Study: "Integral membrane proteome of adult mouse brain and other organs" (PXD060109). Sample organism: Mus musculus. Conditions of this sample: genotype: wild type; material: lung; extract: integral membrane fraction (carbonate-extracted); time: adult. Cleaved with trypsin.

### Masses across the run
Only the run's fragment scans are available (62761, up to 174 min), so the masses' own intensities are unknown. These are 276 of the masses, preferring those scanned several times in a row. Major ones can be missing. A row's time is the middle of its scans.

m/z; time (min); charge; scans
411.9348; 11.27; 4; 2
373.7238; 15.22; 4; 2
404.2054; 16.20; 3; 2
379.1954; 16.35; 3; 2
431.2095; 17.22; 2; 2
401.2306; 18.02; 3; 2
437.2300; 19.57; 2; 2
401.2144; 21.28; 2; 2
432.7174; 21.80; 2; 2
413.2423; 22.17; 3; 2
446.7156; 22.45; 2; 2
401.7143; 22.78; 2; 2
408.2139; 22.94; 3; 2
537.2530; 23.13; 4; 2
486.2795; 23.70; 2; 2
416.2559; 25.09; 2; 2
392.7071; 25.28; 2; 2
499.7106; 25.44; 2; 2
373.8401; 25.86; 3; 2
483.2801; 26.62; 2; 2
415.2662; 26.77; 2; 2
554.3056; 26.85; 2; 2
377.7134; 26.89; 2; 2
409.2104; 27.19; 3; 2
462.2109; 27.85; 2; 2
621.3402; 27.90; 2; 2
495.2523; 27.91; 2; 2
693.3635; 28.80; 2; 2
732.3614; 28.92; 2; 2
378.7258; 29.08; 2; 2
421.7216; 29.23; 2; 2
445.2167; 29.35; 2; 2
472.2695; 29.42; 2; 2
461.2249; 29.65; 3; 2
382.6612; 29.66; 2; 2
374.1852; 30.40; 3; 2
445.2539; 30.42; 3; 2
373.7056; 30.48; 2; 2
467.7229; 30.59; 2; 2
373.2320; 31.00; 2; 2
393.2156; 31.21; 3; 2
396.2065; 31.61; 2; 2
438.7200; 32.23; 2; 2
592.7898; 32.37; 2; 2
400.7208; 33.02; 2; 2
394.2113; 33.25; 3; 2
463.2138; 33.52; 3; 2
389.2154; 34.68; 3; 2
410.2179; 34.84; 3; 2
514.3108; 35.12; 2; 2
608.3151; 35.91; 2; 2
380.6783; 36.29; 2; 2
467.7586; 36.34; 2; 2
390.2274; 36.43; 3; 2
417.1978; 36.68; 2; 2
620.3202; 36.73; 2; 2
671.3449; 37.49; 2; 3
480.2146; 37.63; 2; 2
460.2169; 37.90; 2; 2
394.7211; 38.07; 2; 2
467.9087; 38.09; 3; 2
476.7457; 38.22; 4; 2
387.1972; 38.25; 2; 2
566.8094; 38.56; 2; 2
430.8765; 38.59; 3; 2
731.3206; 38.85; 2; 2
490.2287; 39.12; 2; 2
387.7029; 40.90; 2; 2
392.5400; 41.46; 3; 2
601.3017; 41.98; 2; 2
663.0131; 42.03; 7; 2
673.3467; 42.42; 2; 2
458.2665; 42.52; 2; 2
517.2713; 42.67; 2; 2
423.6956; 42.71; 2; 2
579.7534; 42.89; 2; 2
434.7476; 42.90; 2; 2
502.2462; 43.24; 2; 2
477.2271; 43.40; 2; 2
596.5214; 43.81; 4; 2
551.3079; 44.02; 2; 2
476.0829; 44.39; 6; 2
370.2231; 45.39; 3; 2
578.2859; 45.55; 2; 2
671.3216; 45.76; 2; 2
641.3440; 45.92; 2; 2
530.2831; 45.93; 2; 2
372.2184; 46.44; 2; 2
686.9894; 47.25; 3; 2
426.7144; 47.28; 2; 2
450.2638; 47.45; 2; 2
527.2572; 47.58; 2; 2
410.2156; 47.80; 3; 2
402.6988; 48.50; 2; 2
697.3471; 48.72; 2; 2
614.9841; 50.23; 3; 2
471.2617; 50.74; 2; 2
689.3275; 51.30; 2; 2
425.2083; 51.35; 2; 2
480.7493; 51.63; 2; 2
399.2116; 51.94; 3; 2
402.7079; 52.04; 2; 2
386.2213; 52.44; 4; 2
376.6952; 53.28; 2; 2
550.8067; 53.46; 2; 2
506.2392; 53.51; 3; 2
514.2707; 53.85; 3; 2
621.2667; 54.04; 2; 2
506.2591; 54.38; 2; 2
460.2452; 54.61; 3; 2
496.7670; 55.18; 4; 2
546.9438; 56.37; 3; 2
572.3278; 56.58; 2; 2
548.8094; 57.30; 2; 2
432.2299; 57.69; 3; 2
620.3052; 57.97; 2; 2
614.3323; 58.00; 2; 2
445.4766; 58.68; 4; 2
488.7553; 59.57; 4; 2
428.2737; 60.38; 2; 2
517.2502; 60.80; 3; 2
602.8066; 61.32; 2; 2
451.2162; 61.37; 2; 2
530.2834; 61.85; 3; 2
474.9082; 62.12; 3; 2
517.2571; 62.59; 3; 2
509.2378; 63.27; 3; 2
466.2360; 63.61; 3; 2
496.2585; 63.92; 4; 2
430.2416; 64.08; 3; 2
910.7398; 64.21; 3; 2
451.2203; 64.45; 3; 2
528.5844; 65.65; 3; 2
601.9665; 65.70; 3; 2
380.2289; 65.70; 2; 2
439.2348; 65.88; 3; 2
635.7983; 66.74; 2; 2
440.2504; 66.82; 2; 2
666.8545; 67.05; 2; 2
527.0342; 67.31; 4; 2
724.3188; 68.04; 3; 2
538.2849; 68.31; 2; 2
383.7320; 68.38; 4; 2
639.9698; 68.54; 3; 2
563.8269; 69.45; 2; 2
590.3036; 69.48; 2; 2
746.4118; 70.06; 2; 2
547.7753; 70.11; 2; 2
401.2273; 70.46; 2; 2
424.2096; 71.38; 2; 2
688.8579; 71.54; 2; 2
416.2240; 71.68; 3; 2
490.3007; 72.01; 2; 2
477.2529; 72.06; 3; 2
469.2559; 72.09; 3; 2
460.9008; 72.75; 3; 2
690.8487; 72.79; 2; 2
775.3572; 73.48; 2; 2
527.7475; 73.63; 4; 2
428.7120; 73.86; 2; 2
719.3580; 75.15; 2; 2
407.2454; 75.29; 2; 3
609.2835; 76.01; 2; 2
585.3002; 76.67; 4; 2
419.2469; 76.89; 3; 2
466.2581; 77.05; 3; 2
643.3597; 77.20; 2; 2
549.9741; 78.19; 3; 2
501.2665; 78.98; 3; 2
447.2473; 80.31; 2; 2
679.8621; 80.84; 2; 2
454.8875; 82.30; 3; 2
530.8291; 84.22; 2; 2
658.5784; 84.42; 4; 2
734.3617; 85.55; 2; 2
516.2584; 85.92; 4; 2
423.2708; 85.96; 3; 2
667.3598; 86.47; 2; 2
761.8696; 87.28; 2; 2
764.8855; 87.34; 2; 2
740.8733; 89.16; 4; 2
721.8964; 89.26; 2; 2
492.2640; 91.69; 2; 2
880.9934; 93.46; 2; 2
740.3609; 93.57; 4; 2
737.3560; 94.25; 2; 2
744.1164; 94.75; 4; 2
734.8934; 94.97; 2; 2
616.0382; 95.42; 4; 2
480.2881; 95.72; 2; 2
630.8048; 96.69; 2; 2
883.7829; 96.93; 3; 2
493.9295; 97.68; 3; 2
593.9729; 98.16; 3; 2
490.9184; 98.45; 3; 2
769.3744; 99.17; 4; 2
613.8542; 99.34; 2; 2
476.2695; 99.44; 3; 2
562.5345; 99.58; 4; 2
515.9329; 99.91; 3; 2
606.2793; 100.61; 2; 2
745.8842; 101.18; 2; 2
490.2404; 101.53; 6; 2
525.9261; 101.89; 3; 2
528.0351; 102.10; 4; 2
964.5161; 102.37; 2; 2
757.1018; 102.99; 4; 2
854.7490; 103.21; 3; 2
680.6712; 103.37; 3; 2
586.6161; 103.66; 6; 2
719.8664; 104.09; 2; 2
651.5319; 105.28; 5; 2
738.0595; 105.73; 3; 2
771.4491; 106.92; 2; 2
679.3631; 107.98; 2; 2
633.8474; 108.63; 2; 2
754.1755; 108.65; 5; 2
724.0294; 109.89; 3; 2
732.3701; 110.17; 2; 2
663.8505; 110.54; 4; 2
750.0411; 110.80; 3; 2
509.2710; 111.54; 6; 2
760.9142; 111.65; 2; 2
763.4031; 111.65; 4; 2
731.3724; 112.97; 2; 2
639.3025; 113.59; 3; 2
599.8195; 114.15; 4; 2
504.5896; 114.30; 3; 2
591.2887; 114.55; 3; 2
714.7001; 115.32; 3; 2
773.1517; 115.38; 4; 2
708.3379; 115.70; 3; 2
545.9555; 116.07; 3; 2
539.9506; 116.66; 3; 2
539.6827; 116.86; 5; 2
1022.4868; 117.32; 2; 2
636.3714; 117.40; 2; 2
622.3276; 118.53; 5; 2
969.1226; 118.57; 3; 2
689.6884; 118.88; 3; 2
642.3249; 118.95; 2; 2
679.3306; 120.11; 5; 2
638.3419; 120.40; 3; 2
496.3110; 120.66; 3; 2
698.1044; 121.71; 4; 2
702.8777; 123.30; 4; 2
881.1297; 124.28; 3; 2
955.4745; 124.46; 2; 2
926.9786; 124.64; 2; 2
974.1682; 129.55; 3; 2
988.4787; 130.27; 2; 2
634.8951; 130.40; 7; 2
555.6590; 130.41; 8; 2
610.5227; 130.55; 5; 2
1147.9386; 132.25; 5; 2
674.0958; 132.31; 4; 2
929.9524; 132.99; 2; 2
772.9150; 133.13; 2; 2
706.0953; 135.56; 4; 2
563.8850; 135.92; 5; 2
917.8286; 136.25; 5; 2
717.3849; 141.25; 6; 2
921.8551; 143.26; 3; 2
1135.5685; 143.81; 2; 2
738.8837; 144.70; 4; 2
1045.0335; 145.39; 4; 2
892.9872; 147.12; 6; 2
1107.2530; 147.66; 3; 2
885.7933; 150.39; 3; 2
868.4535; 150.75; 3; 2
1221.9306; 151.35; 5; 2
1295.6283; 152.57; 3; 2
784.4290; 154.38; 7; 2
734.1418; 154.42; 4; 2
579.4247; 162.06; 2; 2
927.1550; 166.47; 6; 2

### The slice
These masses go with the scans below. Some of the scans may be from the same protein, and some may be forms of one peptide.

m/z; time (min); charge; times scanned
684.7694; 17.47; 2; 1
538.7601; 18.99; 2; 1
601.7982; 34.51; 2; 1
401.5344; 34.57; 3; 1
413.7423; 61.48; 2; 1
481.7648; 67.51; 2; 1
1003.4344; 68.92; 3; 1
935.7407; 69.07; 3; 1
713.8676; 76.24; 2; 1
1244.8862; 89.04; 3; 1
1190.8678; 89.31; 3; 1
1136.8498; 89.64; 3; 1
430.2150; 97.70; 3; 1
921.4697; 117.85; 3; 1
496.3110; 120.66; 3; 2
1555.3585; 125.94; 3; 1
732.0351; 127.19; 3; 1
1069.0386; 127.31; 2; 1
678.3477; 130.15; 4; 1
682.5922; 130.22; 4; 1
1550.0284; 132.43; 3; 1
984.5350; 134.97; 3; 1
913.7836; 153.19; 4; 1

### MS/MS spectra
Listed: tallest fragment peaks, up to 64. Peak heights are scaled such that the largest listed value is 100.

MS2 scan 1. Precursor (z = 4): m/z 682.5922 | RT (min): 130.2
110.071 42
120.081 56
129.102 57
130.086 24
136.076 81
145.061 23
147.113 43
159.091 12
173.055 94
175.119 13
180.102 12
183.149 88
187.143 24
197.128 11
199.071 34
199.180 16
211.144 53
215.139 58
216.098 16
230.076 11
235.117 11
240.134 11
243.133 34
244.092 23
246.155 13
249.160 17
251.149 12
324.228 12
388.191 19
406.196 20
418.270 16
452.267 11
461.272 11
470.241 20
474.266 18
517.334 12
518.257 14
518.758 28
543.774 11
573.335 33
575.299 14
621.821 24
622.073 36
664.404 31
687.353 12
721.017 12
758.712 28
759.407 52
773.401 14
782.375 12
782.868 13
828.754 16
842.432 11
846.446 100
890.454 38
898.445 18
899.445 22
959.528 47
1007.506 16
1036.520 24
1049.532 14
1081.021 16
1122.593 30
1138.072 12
Plausible peptides:
#1 N(deam)GAPIIM(ox)SFPHFYQADEKFVSAIK [90%]
From: Lysosome membrane protein 2 (Scarb2, O35114)
Ions assigned: {"y1": 147.113, "y4": 418.270, "y5": 517.334, "y6": 664.404, "y8 2+": 461.272, "y13 2+": 773.401, "y15 2+": 890.454, "y17 2+": 1007.506, "y18 2+": 1081.021, "y18 3+": 721.017, "y19 3+": 758.712, "y21 3+": 828.754, "y21 4+": 621.821, "b2": 173.055, "b3": 244.092, "y1-H2O": 129.102, "y1-NH3": 130.086, "y8-H2O 2+": 452.267, "a2": 145.061, "a3": 216.098, "int(PII)": 324.228, "Imm-H": 110.071, "Imm-F": 120.081, "Imm-Y": 136.076, "y21 4+ isotope": 622.073}

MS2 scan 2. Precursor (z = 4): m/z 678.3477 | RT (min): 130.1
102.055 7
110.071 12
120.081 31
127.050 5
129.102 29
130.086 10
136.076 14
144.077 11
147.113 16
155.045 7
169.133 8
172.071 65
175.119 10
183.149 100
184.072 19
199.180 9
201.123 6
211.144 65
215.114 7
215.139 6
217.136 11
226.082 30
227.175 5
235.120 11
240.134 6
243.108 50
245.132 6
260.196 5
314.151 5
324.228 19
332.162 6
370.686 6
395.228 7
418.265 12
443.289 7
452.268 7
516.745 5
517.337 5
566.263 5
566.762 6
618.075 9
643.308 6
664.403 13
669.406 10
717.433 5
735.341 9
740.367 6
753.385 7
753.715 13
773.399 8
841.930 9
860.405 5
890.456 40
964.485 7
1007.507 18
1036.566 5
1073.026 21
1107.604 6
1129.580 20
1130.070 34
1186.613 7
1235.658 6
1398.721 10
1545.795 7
Relative to scan 1, this peptide measures about 16.98 Da lighter. The peaks in common include that scan's y1, y4, y5, y6, y13 2+, y15 2+ and y17 2+.
Plausible peptides:
#1 NGAPIIMSFPHFYQADEKFVSAIK [99%]
From: Lysosome membrane protein 2 (Scarb2, O35114)
Ions assigned: {"y1": 147.113, "y2": 260.196, "y4": 418.265, "y5": 517.337, "y6": 664.403, "y9": 1036.566, "y10": 1107.604, "y11": 1235.658, "y12": 1398.721, "y13": 1545.795, "y13 2+": 773.399, "y14 2+": 841.930, "y15 2+": 890.456, "y17 2+": 1007.507, "y18 2+": 1073.026, "y19 3+": 753.385, "b2": 172.071, "b3": 243.108, "y1-H2O": 129.102, "y1-NH3": 130.086, "y4-NH3 2+": 201.123, "y8-H2O 2+": 452.268, "b2-NH3": 155.045, "b3-NH3": 226.082, "a2": 144.077, "a3": 215.114, "int(PI-CO)": 183.149, "int(II-CO)": 199.180, "int(PI)": 211.144, "int(IM-CO)": 217.136, "int(II)": 227.175, "int(PH)": 235.120, "int(IM)": 245.132, "int(IMS-H2O)": 314.151, "int(PII)": 324.228, "int(IMS)": 332.162, "Imm-E": 102.055, "Imm-H": 110.071, "Imm-F": 120.081, "Imm-Y": 136.076, "y19 3+ isotope": 753.715}

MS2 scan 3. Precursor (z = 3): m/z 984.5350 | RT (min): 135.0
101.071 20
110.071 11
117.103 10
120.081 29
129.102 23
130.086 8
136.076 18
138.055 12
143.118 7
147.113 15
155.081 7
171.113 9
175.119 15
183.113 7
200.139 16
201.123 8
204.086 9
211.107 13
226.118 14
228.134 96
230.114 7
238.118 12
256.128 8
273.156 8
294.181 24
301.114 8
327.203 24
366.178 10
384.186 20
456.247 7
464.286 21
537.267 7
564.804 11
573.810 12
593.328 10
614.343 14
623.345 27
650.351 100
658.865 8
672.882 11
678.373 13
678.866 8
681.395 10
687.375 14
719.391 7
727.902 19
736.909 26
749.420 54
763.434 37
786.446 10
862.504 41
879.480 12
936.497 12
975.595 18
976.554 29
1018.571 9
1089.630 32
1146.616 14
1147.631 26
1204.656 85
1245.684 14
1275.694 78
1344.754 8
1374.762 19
Plausible peptides: unassigned

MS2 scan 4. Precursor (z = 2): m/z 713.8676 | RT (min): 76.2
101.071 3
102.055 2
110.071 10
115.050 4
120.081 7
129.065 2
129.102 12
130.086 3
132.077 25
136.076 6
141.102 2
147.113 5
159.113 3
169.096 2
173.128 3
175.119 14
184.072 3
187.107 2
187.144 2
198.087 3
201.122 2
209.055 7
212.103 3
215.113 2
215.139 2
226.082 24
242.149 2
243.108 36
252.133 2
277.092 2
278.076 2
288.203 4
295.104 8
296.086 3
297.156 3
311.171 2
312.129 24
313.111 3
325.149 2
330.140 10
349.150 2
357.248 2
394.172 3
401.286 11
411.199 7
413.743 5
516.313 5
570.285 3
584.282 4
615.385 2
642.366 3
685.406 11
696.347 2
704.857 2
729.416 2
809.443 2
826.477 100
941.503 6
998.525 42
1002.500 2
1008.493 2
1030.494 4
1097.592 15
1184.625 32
Plausible peptides:
#1 NQSVGDPNVDLIR [99%]
From: Lysosome membrane protein 2 (Scarb2, O35114)
Ions assigned: {"y1": 175.119, "y2": 288.203, "y3": 401.286, "y4": 516.313, "y5": 615.385, "y7": 826.477, "y7 2+": 413.743, "y8": 941.503, "y9": 998.525, "y10": 1097.592, "y11": 1184.625, "b2": 243.108, "b3": 330.140, "y7-NH3": 809.443, "b2-NH3": 226.082, "b3-H2O": 312.129, "b3-NH3": 313.111, "b4-H2O": 411.199, "a2": 215.113, "precursor-H2O 2+": 704.857, "int(SV-CO)": 159.113, "int(SV-H2O)": 169.096, "int(SV)": 187.107, "int(PN)": 212.103, "int(PNV)": 311.171, "Imm-Q": 101.071}

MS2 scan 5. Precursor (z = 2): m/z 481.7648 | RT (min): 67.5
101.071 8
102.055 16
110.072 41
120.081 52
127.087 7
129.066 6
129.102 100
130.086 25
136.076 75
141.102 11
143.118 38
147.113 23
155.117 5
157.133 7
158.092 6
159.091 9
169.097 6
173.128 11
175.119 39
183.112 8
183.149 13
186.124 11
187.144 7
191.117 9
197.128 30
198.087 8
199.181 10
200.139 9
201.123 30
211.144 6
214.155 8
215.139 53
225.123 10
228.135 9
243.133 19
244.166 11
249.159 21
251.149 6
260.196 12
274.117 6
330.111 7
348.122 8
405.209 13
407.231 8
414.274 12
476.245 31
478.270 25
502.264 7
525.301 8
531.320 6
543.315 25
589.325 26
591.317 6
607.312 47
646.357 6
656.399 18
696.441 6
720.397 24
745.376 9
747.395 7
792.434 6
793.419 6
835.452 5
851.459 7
Plausible peptides:
#1 ELIEAM(ox)LK [99%]
From: Lysosome membrane protein 2 (Scarb2, O35114)
Ions assigned: {"y1": 147.113, "y2": 260.196, "y3": 407.231, "y4": 478.270, "y5": 607.312, "y6": 720.397, "b2": 243.133, "y1-H2O": 129.102, "y1-NH3": 130.086, "y4-CH4SO": 414.274, "y5-CH4SO": 543.315, "y6-CH4SO": 656.399, "b2-H2O": 225.123, "a1": 102.055, "a2": 215.139, "int(EAM(ox)-H2O)": 330.111, "int(EAM(ox))": 348.122}

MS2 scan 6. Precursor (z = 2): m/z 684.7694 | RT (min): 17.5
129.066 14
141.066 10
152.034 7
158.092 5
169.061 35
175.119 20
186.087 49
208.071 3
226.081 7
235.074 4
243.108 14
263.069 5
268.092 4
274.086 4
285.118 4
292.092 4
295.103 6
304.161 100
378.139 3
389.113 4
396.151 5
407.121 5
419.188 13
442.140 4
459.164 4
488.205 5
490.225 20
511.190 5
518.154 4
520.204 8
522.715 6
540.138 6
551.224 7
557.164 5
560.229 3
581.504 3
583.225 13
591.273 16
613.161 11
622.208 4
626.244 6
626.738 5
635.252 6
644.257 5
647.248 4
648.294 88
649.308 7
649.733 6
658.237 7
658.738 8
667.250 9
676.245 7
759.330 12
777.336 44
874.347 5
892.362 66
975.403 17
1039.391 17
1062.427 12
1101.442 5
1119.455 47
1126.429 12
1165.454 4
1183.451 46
Plausible peptides:
#1 GQGSM(ox)DEGTADER [99%]
From: Lysosome membrane protein 2 (Scarb2, O35114)
Ions assigned: {"y1": 175.119, "y2": 304.161, "y3": 419.188, "y4": 490.225, "y5": 591.273, "y6": 648.294, "y7": 777.336, "y8": 892.362, "y9": 1039.391, "y9 2+": 520.204, "y10": 1126.429, "y11": 1183.451, "b2": 186.087, "b3": 243.108, "y7-H2O": 759.330, "y8-H2O": 874.347, "y9-CH4SO": 975.403, "y9-CH4SO 2+": 488.205, "y10-CH4SO": 1062.427, "y11-CH4SO": 1119.455, "y11-H2O 2+": 583.225, "y12-H2O 2+": 647.248, "b2-NH3": 169.061, "b3-NH3": 226.081, "b5-H2O": 459.164, "a2": 158.092, "int(SM(ox))": 235.074, "int(M(ox)D)": 263.069, "int(GSM(ox)D)": 407.121}

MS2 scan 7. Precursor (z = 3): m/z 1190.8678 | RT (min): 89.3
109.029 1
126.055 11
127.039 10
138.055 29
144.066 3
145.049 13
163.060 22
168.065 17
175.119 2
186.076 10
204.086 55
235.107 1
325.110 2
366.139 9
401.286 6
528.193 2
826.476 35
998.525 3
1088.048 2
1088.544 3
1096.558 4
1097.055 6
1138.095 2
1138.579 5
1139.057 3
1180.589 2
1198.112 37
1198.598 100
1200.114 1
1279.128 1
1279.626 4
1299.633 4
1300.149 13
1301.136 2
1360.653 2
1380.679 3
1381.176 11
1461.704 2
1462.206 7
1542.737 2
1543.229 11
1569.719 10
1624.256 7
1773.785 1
Plausible peptides:
#1 AYVFERN(HexNAc2Hex6)QSVGDPNVDLIR [90%]
From: Lysosome membrane protein 2 (Scarb2, O35114)
Ions assigned: {"y1": 175.119, "y3": 401.286, "y7": 826.476, "y9": 998.525, "b2": 235.107, "oxonium HexNAc fragment": 138.055, "oxonium HexNAc fragment": 144.066, "oxonium HexNAc-2H2O": 168.065, "oxonium HexNAc-H2O": 186.076, "oxonium HexNAc": 204.086, "oxonium HexHexNAc": 366.139, "oxonium Hex2HexNAc": 528.193, "Y0 2+": 1096.558, "Y2 2+": 1299.633, "Y0 2+ isotope": 1097.055}

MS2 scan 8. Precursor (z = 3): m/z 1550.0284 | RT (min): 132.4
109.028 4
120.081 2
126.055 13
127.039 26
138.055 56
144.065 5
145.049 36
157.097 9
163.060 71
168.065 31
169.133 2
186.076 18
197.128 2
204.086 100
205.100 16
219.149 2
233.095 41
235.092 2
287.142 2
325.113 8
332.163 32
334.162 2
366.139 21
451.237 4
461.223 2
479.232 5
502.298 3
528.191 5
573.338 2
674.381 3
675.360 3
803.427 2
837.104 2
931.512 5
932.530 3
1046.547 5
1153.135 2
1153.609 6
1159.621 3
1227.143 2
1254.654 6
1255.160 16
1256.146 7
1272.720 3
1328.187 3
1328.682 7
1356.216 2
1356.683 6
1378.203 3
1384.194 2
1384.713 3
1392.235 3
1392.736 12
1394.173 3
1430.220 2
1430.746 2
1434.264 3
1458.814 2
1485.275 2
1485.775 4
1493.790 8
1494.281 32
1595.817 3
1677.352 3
Plausible peptides: no peptide assigned

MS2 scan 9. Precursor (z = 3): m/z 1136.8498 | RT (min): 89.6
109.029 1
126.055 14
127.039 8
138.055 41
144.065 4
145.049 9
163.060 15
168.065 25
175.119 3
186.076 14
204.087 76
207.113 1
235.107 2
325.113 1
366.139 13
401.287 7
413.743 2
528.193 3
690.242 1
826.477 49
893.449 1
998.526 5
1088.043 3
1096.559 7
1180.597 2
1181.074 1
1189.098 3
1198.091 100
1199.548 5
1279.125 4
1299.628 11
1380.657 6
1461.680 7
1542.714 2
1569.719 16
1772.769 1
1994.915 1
Plausible peptides:
#1 AYVFERN(HexNAc2Hex5)QSVGDPNVDLIR [90%]
From: Lysosome membrane protein 2 (Scarb2, O35114)
Ions assigned: {"y1": 175.119, "y3": 401.287, "y7": 826.477, "y7 2+": 413.743, "y9": 998.526, "b2": 235.107, "a2": 207.113, "oxonium HexNAc fragment": 138.055, "oxonium HexNAc fragment": 144.065, "oxonium HexNAc-2H2O": 168.065, "oxonium HexNAc-H2O": 186.076, "oxonium HexNAc": 204.087, "oxonium HexHexNAc": 366.139, "oxonium Hex2HexNAc": 528.193, "Y0 2+": 1096.559, "Y1 2+": 1198.091, "Y2 2+": 1299.628, "Y3 2+": 1380.657, "Y4 2+": 1461.680, "Y5 2+": 1542.714}

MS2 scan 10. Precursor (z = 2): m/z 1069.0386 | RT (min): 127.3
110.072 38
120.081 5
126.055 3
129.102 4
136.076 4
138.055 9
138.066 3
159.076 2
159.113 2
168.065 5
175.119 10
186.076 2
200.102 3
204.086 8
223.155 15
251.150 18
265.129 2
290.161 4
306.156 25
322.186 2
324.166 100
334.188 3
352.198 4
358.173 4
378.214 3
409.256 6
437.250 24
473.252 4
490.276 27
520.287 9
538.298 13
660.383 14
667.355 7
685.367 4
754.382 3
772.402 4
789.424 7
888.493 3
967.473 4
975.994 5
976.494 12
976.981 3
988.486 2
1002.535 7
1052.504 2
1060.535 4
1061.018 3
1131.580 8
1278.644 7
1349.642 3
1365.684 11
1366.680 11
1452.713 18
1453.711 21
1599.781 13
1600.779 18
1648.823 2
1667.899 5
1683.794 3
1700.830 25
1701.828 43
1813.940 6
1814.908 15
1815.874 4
Plausible peptides:
#1 SVHITFSSFENVEGLPAFR [99%]
From: Lysosome membrane protein 2 (Scarb2, O35114)
Ions assigned: {"y1": 175.119, "y2": 322.186, "y4": 490.276, "y6": 660.383, "y7": 789.424, "y8": 888.493, "y9": 1002.535, "y10": 1131.580, "y11": 1278.644, "y12": 1365.684, "y13": 1452.713, "y14": 1599.781, "y15": 1700.830, "y17 2+": 975.994, "b3": 324.166, "b4": 437.250, "b5": 538.298, "b6": 685.367, "b7": 772.402, "y4-NH3": 473.252, "y15-NH3": 1683.794, "y17-NH3 2+": 967.473, "b3-H2O": 306.156, "b5-H2O": 520.287, "b6-H2O": 667.355, "b7-H2O": 754.382, "b9-H2O": 988.486, "a2": 159.113, "a4": 409.256, "precursor-NH3 2+": 1060.535, "int(HI-CO)": 223.155, "int(HI)": 251.150, "int(HIT-H2O)": 334.188, "int(HIT)": 352.198, "Imm-H": 110.072, "Imm-F": 120.081, "y12 isotope": 1366.680, "y13 isotope": 1453.711, "y14 isotope": 1600.779, "y15 isotope": 1701.828}

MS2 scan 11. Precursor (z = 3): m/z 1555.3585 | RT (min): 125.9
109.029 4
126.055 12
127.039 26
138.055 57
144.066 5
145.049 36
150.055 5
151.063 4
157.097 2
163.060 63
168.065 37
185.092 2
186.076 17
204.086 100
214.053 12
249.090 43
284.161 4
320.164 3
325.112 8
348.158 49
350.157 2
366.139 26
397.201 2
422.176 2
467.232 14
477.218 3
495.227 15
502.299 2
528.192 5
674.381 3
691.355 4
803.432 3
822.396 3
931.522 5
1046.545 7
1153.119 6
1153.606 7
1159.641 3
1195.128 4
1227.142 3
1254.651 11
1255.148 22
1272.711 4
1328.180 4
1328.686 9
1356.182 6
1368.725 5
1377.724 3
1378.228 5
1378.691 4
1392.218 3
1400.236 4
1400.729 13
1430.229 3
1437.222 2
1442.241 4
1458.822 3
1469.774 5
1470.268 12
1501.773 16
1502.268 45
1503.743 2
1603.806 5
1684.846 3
Plausible peptides:
#1 TM(ox)VFPVMYLN(HexNAc2Hex9)ESVLIDKETANQLK [90%]
From: Lysosome membrane protein 2 (Scarb2, O35114)
Ions assigned: {"y4": 502.299, "y6": 674.381, "y7": 803.432, "y8": 931.522, "y9": 1046.545, "y10": 1159.641, "y11": 1272.711, "y13": 1458.822, "y20 2+": 1153.119, "b2": 249.090, "b3": 348.158, "b4": 495.227, "b6": 691.355, "b7": 822.396, "y15-NH3": 1684.846, "b2-CH4SO": 185.092, "b3-CH4SO": 284.161, "b4-H2O": 477.218, "a3": 320.164, "a4": 467.232, "oxonium HexNAc fragment": 138.055, "oxonium HexNAc fragment": 144.066, "oxonium HexNAc-2H2O": 168.065, "oxonium HexNAc-H2O": 186.076, "oxonium HexNAc": 204.086, "oxonium HexHexNAc": 366.139, "oxonium Hex2HexNAc": 528.192, "Y0 2+": 1400.236, "Y1 2+": 1501.773, "Y0 2+ isotope": 1400.729, "Y1 2+ isotope": 1502.268}

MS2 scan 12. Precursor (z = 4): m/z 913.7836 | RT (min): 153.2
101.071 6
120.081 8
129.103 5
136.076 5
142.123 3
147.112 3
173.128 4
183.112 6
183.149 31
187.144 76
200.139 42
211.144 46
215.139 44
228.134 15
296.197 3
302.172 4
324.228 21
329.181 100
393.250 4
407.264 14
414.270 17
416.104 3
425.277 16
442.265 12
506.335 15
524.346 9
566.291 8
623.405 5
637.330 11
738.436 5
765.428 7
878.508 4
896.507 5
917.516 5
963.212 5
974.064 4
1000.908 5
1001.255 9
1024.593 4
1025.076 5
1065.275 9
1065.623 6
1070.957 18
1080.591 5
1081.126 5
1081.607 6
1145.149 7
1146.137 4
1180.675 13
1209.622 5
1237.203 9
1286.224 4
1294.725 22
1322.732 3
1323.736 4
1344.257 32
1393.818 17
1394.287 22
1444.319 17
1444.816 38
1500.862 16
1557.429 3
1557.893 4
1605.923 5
Plausible peptides:
#1 TINIPLLTVVDLAQLTLLRELIEAMLKAYQQK [99%]
From: Lysosome membrane protein 2 (Scarb2, O35114)
Ions assigned: {"y1": 147.112, "y4": 566.291, "y5": 637.330, "y6": 765.428, "y7": 878.508, "y9": 1080.591, "y10": 1209.622, "y11": 1322.732, "y15 2+": 917.516, "y16 2+": 974.064, "y17 2+": 1024.593, "y18 2+": 1081.126, "y19 2+": 1145.149, "y20 2+": 1180.675, "y21 2+": 1237.203, "y22 2+": 1294.725, "y23 2+": 1344.257, "y23 3+": 896.507, "y24 2+": 1393.818, "y25 2+": 1444.319, "y25 3+": 963.212, "y26 2+": 1500.862, "y26 3+": 1000.908, "y28 2+": 1605.923, "y28 3+": 1070.957, "b2": 215.139, "b3": 329.181, "b4": 442.265, "y1-H2O": 129.103, "y22-NH3 2+": 1286.224, "a2": 187.144, "a4": 414.270, "int(IP-CO)": 183.149, "int(KA)": 200.139, "int(IP)": 211.144, "int(IN)": 228.134, "int(IPL)": 324.228, "int(PLLT)": 425.277, "int(PLLTV)": 524.346, "Imm-Q": 101.071, "Imm-Y": 136.076, "y11 isotope": 1323.736, "y25 2+ isotope": 1444.816}

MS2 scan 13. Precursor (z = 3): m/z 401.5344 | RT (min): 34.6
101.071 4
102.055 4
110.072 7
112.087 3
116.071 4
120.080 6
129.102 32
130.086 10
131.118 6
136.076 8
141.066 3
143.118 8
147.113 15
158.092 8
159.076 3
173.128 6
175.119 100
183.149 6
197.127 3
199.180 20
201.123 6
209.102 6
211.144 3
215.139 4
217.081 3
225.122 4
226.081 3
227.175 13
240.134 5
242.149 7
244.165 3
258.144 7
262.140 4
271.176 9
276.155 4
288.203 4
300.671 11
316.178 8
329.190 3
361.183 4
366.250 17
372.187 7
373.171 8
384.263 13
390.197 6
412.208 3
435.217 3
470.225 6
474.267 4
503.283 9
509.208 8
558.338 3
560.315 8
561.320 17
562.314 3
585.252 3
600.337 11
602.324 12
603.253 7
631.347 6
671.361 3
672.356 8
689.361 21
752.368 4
Plausible peptides:
#1 KEETDPLQDK [99%]
From: Protein FAM210A (Fam210a, Q8BGY7)
Ions assigned: {"y1": 147.113, "y2": 262.140, "y3": 390.197, "y4": 503.283, "y5": 600.337, "y5 2+": 300.671, "b2": 258.144, "b5": 603.253, "y1-H2O": 129.102, "y1-NH3": 130.086, "y3-H2O": 372.187, "y3-NH3": 373.171, "b2-H2O": 240.134, "b4-H2O": 470.225, "b5-H2O": 585.252, "Imm-Q": 101.071, "Imm-E": 102.055}

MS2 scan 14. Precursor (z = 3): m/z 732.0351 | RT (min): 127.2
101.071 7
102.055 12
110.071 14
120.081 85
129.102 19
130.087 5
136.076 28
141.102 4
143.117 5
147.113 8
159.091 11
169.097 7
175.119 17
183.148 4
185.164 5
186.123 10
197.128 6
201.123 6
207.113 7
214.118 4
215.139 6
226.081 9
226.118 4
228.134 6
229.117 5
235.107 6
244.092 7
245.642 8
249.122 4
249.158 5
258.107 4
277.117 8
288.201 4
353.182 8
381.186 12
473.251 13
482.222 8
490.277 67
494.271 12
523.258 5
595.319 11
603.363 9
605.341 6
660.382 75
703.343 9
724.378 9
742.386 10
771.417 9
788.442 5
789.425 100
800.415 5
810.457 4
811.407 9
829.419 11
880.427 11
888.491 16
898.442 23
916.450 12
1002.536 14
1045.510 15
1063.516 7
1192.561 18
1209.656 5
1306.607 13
Compared with scan 10, the neutral mass is about 57.02 Da heavier. The peaks in common include scan 10's y1, y4, y6, y7, y8 and y9. Moved by the same mass: scan 10's b3 to 381.186, b4 to 494.271, b5 to 595.319, b6 to 742.386, b7 to 829.419.
Plausible peptides:
#1 SVH(cam)ITFSSFENVEGLPAFR [60%]
#2 (cam)-SVHITFSSFENVEGLPAFR [10%]
From: Lysosome membrane protein 2 (Scarb2, O35114), if the peptide is right
Ions assigned (top candidate): {"y1": 175.119, "y4": 490.277, "y4 2+": 245.642, "y5": 603.363, "y6": 660.382, "y7": 789.425, "y8": 888.491, "y9": 1002.536, "b3": 381.186, "b4": 494.271, "b5": 595.319, "b6": 742.386, "b7": 829.419, "b8": 916.450, "b9": 1063.516, "b10": 1192.561, "b11": 1306.607, "b12 2+": 703.343, "y4-NH3": 473.251, "y7-H2O": 771.417, "b2-H2O": 169.097, "b6-H2O": 724.378, "b7-H2O": 811.407, "b8-H2O": 898.442, "b9-H2O": 1045.510, "b9-H2O 2+": 523.258, "int(NV-CO)": 186.123, "int(IT-H2O)": 197.128, "int(VE-CO)": 201.123, "int(FS-CO)": 207.113, "int(NV)": 214.118, "int(IT)": 215.139, "int(EN-H2O)": 226.081, "int(VE)": 229.117, "int(FS)": 235.107, "int(EN)": 244.092, "int(TF)": 249.122, "int(FE)": 277.117, "Imm-E": 102.055, "Imm-H": 110.071, "Imm-F": 120.081}

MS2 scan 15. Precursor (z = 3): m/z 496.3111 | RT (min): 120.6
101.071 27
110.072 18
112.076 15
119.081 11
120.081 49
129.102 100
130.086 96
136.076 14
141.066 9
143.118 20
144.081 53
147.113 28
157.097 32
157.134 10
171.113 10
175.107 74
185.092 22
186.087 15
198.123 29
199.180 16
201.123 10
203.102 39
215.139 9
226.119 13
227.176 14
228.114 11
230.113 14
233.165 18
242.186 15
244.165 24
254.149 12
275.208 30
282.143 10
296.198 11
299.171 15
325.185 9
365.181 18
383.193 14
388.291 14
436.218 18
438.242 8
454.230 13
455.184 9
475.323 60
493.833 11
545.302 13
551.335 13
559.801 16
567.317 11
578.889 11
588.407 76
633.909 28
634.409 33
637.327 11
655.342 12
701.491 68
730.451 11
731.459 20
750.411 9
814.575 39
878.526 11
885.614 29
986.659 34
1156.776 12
Plausible peptides:
#1 TTQGLTALLLSLKK [99%]
From: Vacuolar protein sorting-associated protein 45 (Vps45, P97390)
Ions assigned: {"y1": 147.113, "y2": 275.208, "y3": 388.291, "y4": 475.323, "y5": 588.407, "y6": 701.491, "y7": 814.575, "y8": 885.614, "y9": 986.659, "y9 2+": 493.833, "y11 2+": 578.889, "b2": 203.102, "y1-H2O": 129.102, "y1-NH3": 130.086, "y12-H2O 2+": 633.909, "b2-H2O": 185.092, "b7-H2O": 655.342, "a2": 175.107, "int(GL-CO)": 143.118, "int(GL)": 171.113, "int(QG)": 186.087, "int(LL-CO)": 199.180, "int(LS)": 201.123, "int(LT)": 215.139, "int(LL)": 227.176, "int(TQ)": 230.113, "int(LK)": 242.186, "int(QGL)": 299.171, "Imm-Q": 101.071, "y12-H2O 2+ isotope": 634.409}

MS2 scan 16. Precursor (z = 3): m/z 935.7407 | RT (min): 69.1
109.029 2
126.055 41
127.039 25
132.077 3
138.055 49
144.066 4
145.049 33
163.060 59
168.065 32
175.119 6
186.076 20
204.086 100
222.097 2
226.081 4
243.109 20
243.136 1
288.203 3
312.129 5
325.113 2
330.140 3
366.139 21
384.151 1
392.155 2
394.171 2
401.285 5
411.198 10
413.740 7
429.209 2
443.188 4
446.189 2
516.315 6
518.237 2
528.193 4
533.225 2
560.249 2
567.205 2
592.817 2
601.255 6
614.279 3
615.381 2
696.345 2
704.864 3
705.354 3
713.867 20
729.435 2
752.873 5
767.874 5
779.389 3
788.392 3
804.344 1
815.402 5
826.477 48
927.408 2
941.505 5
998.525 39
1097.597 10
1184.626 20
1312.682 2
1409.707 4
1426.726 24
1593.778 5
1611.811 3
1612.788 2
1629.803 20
Plausible peptides:
#1 N(HexNAc2Hex6)QSVGDPNVDLIR [90%]
From: Lysosome membrane protein 2 (Scarb2, O35114)
Ions assigned: {"y1": 175.119, "y2": 288.203, "y3": 401.285, "y4": 516.315, "y5": 615.381, "y7": 826.477, "y7 2+": 413.740, "y8": 941.505, "y9": 998.525, "y10": 1097.597, "y11": 1184.626, "y11 2+": 592.817, "y12": 1312.682, "b2": 243.109, "b3": 330.140, "b4": 429.209, "b6": 601.255, "b2-NH3": 226.081, "b3-H2O": 312.129, "b4-H2O": 411.198, "oxonium HexNAc fragment": 138.055, "oxonium HexNAc fragment": 144.066, "oxonium HexNAc-2H2O": 168.065, "oxonium HexNAc-H2O": 186.076, "oxonium HexNAc": 204.086, "oxonium HexHexNAc": 366.139, "oxonium Hex2HexNAc": 528.193, "Y0 2+": 713.867, "Y1 2+": 815.402, "Y0": 1426.726, "Y1": 1629.803, "int(GDPN)": 384.151}

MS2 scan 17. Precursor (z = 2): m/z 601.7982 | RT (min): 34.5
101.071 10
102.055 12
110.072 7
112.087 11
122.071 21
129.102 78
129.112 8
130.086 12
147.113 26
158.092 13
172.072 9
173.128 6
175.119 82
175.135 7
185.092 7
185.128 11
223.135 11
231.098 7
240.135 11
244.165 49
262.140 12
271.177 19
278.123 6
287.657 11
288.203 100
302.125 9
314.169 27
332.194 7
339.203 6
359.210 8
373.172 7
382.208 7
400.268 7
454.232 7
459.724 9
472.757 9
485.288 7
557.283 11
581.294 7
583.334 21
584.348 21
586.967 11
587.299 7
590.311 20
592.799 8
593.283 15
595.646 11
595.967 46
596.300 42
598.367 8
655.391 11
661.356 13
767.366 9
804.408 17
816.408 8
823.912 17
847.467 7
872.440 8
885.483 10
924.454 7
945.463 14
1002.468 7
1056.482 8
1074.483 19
Plausible peptides:
#1 KEETDPLQDK [90%]
From: Protein FAM210A (Fam210a, Q8BGY7)
Ions assigned: {"y1": 147.113, "y2": 262.140, "y7": 816.408, "y9": 1074.483, "b9": 1056.482, "y1-H2O": 129.102, "y1-NH3": 130.086, "y3-NH3": 373.172, "b2-H2O": 240.135, "precursor-NH3 2+": 593.283, "Imm-Q": 101.071, "Imm-E": 102.055}

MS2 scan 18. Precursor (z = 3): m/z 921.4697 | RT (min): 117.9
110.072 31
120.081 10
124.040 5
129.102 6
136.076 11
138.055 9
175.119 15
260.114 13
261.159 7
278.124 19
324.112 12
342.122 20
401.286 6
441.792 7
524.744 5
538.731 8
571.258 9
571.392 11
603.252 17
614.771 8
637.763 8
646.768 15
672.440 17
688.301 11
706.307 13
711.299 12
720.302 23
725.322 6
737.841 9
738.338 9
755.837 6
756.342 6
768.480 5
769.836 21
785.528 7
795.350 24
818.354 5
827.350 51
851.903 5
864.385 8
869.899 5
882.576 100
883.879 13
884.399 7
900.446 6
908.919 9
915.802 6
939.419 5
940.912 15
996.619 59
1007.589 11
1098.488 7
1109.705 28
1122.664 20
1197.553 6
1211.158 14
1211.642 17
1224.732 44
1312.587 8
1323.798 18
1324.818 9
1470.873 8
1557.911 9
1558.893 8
Plausible peptides:
#1 GM(ox)HPNKEEHESFVDINPLTGIILR [99%]
From: Lysosome membrane protein 2 (Scarb2, O35114)
Ions assigned: {"y1": 175.119, "y3": 401.286, "y5": 571.392, "y6": 672.440, "y7": 785.528, "y8": 882.576, "y8 2+": 441.792, "y9": 996.619, "y10": 1109.705, "y11": 1224.732, "y12": 1323.798, "y13": 1470.873, "y14": 1557.911, "b3": 342.122, "b9 2+": 538.731, "b10 2+": 603.252, "b11 2+": 646.768, "b12 2+": 720.302, "b13 2+": 769.836, "b14 2+": 827.350, "b16 2+": 940.912, "b3-CH4SO": 278.124, "b3-H2O": 324.112, "b11-H2O 2+": 637.763, "b12-H2O 2+": 711.299, "b14-H2O 2+": 818.354, "precursor-NH3 3+": 915.802, "Imm-H": 110.072, "Imm-F": 120.081}

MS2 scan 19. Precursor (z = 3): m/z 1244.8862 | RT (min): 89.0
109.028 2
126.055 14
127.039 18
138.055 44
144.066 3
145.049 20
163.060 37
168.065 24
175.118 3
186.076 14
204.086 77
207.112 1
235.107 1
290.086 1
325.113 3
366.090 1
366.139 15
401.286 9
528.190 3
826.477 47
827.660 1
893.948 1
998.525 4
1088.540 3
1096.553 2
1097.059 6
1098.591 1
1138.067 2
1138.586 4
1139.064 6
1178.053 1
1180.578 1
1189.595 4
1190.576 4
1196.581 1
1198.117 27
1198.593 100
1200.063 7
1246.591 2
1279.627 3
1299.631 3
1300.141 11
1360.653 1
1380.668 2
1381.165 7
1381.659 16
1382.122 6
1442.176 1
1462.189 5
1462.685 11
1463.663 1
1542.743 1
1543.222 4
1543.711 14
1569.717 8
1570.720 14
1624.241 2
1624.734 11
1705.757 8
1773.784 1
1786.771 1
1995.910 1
Plausible peptides:
#1 AYVFERN(HexNAc2Hex7)QSVGDPNVDLIR [90%]
From: Lysosome membrane protein 2 (Scarb2, O35114)
Ions assigned: {"y1": 175.118, "y3": 401.286, "y7": 826.477, "y9": 998.525, "b2": 235.107, "a2": 207.112, "oxonium HexNAc fragment": 138.055, "oxonium HexNAc fragment": 144.066, "oxonium HexNAc-2H2O": 168.065, "oxonium HexNAc-H2O": 186.076, "oxonium HexNAc": 204.086, "oxonium HexHexNAc": 366.139, "oxonium Hex2HexNAc": 528.190, "Y0 2+": 1096.553, "Y2 2+": 1299.631, "Y3 2+": 1380.668}

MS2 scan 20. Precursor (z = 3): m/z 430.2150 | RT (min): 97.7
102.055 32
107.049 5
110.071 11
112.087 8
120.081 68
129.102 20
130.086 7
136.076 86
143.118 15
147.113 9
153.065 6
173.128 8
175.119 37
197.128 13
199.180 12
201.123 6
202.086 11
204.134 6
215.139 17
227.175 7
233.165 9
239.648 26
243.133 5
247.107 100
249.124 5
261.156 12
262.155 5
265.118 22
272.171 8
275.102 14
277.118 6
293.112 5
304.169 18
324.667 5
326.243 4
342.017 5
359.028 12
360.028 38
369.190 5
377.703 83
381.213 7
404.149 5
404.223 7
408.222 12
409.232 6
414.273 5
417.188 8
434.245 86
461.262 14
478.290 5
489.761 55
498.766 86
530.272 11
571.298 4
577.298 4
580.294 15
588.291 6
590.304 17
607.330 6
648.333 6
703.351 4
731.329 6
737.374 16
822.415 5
Plausible peptides:
#1 EYELFEFRR [99%]
From: Vacuolar protein sorting-associated protein 45 (Vps45, P97390)
Ions assigned: {"y1": 175.119, "y3": 478.290, "y3 2+": 239.648, "y4": 607.330, "y4 2+": 304.169, "y5 2+": 377.703, "y6 2+": 434.245, "y7 2+": 498.766, "y8 2+": 580.294, "b2": 293.112, "y3-NH3": 461.262, "y4-NH3": 590.304, "y5-NH3": 737.374, "y5-NH3 2+": 369.190, "y7-H2O 2+": 489.761, "y8-H2O 2+": 571.298, "b2-H2O": 275.102, "b3-H2O": 404.149, "a1": 102.055, "a2": 265.118, "int(EL-CO)": 215.139, "int(EL)": 243.133, "int(FE-CO)": 249.124, "int(FE)": 277.118, "Imm-R-NH3": 112.087, "Imm-F": 120.081, "Imm-Y": 136.076}

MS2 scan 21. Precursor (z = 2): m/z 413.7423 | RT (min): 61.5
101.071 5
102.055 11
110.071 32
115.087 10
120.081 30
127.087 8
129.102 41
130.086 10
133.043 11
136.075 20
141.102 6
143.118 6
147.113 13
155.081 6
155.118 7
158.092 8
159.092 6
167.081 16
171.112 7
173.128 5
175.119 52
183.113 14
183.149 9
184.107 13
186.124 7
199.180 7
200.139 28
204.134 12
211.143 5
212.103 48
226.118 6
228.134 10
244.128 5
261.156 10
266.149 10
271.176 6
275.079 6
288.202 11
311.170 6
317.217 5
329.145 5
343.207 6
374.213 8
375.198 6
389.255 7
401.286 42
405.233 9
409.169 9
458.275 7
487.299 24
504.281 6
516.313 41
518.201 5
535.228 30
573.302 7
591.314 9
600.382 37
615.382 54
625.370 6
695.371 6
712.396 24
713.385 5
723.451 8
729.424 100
Against scan 4, this peptide measures about 600.25 Da lighter. Recurring here: that scan's y1, y2, y3, y4 and y5.
Plausible peptides:
#1 PNVDLIR [99%]
From: Lysosome membrane protein 2 (Scarb2, O35114)
Ions assigned: {"y1": 175.119, "y2": 288.202, "y3": 401.286, "y4": 516.313, "y5": 615.382, "y6": 729.424, "b2": 212.103, "b3": 311.170, "y1-NH3": 158.092, "y2-NH3": 271.176, "y6-NH3": 712.396, "b4-NH3": 409.169, "a2": 184.107, "precursor-NH3 2+": 405.233, "int(NVD)": 329.145}

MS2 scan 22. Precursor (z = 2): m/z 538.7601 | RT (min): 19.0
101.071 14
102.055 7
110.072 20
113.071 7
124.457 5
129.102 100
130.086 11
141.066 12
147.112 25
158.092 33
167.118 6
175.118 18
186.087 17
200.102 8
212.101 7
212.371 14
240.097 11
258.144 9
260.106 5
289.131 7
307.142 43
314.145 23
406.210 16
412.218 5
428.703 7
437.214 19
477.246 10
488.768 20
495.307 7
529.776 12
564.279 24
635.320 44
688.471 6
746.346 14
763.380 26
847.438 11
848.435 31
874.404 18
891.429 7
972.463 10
Plausible peptides:
#1 NAQQASAVC(cam)K [99%]
From: T-cell surface glycoprotein CD5 (Cd5, P13379)
Ions assigned: {"y1": 147.112, "y2": 307.142, "y3": 406.210, "y4": 477.246, "y5": 564.279, "y6": 635.320, "y7": 763.380, "y8": 891.429, "b2": 186.087, "b3": 314.145, "y1-H2O": 129.102, "y1-NH3": 130.086, "y2-H2O": 289.131, "y7-NH3": 746.346, "y8-NH3": 874.404, "y8-H2O 2+": 437.214, "a2": 158.092, "int(AQ)": 200.102, "int(SAV)": 258.144, "int(VC(cam))": 260.106, "Imm-Q": 101.071}

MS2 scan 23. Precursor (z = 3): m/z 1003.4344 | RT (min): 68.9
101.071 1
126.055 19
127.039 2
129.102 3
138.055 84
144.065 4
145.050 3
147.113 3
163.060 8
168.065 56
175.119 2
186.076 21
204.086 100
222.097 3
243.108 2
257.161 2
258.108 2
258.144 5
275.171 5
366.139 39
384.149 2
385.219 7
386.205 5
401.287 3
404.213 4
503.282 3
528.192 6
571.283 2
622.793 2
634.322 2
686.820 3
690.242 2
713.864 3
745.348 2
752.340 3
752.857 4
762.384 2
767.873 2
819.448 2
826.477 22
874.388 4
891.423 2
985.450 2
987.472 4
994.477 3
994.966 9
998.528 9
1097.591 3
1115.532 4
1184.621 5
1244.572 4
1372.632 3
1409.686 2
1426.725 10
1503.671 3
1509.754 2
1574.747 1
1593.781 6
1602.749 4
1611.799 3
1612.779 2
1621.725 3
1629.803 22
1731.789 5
Plausible peptides:
#1 N(HexNAc3Hex6)QSVGDPNVDLIR [90%]
From: Lysosome membrane protein 2 (Scarb2, O35114)
Ions assigned: {"y1": 175.119, "y3": 401.287, "y7": 826.477, "y9": 998.528, "y10": 1097.591, "y11": 1184.621, "b2": 243.108, "oxonium HexNAc fragment": 138.055, "oxonium HexNAc fragment": 144.065, "oxonium HexNAc-2H2O": 168.065, "oxonium HexNAc-H2O": 186.076, "oxonium HexNAc": 204.086, "oxonium HexHexNAc": 366.139, "oxonium Hex2HexNAc": 528.192, "Y0 2+": 713.864, "Y0": 1426.725, "Y1": 1629.803, "int(GDPN)": 384.149, "Imm-Q": 101.071}

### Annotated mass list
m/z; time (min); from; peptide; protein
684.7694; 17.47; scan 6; GQGSM(ox)DEGTADER; Scarb2
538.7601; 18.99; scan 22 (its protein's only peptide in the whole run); NAQQASAVC(cam)K; Cd5 (rests on one peptide)
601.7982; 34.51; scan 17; KEETDPLQDK; Fam210a
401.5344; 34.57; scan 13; KEETDPLQDK; Fam210a
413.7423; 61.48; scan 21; PNVDLIR; Scarb2
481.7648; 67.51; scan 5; ELIEAM(ox)LK; Scarb2
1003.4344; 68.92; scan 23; N(HexNAc3Hex6)QSVGDPNVDLIR; Scarb2
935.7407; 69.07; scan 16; N(HexNAc2Hex6)QSVGDPNVDLIR; Scarb2
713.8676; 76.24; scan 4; NQSVGDPNVDLIR; Scarb2
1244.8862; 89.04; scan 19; AYVFERN(HexNAc2Hex7)QSVGDPNVDLIR; Scarb2
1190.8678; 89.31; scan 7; AYVFERN(HexNAc2Hex6)QSVGDPNVDLIR; Scarb2
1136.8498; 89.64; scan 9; AYVFERN(HexNAc2Hex5)QSVGDPNVDLIR; Scarb2
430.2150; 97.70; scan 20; EYELFEFRR; Vps45
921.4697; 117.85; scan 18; GM(ox)HPNKEEHESFVDINPLTGIILR; Scarb2
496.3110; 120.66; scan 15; TTQGLTALLLSLKK; Vps45
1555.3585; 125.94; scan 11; TM(ox)VFPVMYLN(HexNAc2Hex9)ESVLIDKETANQLK; Scarb2
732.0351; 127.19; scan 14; SVH(cam)ITFSSFENVEGLPAFR (uncertain); Scarb2, if the peptide is right
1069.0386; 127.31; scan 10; SVHITFSSFENVEGLPAFR; Scarb2
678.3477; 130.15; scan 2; NGAPIIMSFPHFYQADEKFVSAIK; Scarb2
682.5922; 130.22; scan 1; N(deam)GAPIIM(ox)SFPHFYQADEKFVSAIK; Scarb2
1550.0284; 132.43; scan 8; unknown; -
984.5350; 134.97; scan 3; unknown; -
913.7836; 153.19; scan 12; TINIPLLTVVDLAQLTLLRELIEAMLKAYQQK; Scarb2

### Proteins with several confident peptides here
- Scans 1, 2, 4, 5, 6, 7, 9, 10, 11, 12, 16, 18, 19, 21 and 23: 10 peptides of Lysosome membrane protein 2 (Scarb2, O35114). These scans cover residues 116-166, 276-294, 331-378, 403-426 and 460-472 of its 478 residues. Scan 14 may belong here too.
- Scans 15 and 20: 2 peptides of Vacuolar protein sorting-associated protein 45 (Vps45, P97390). These scans cover residues 158-171 and 198-206 of its 570 residues.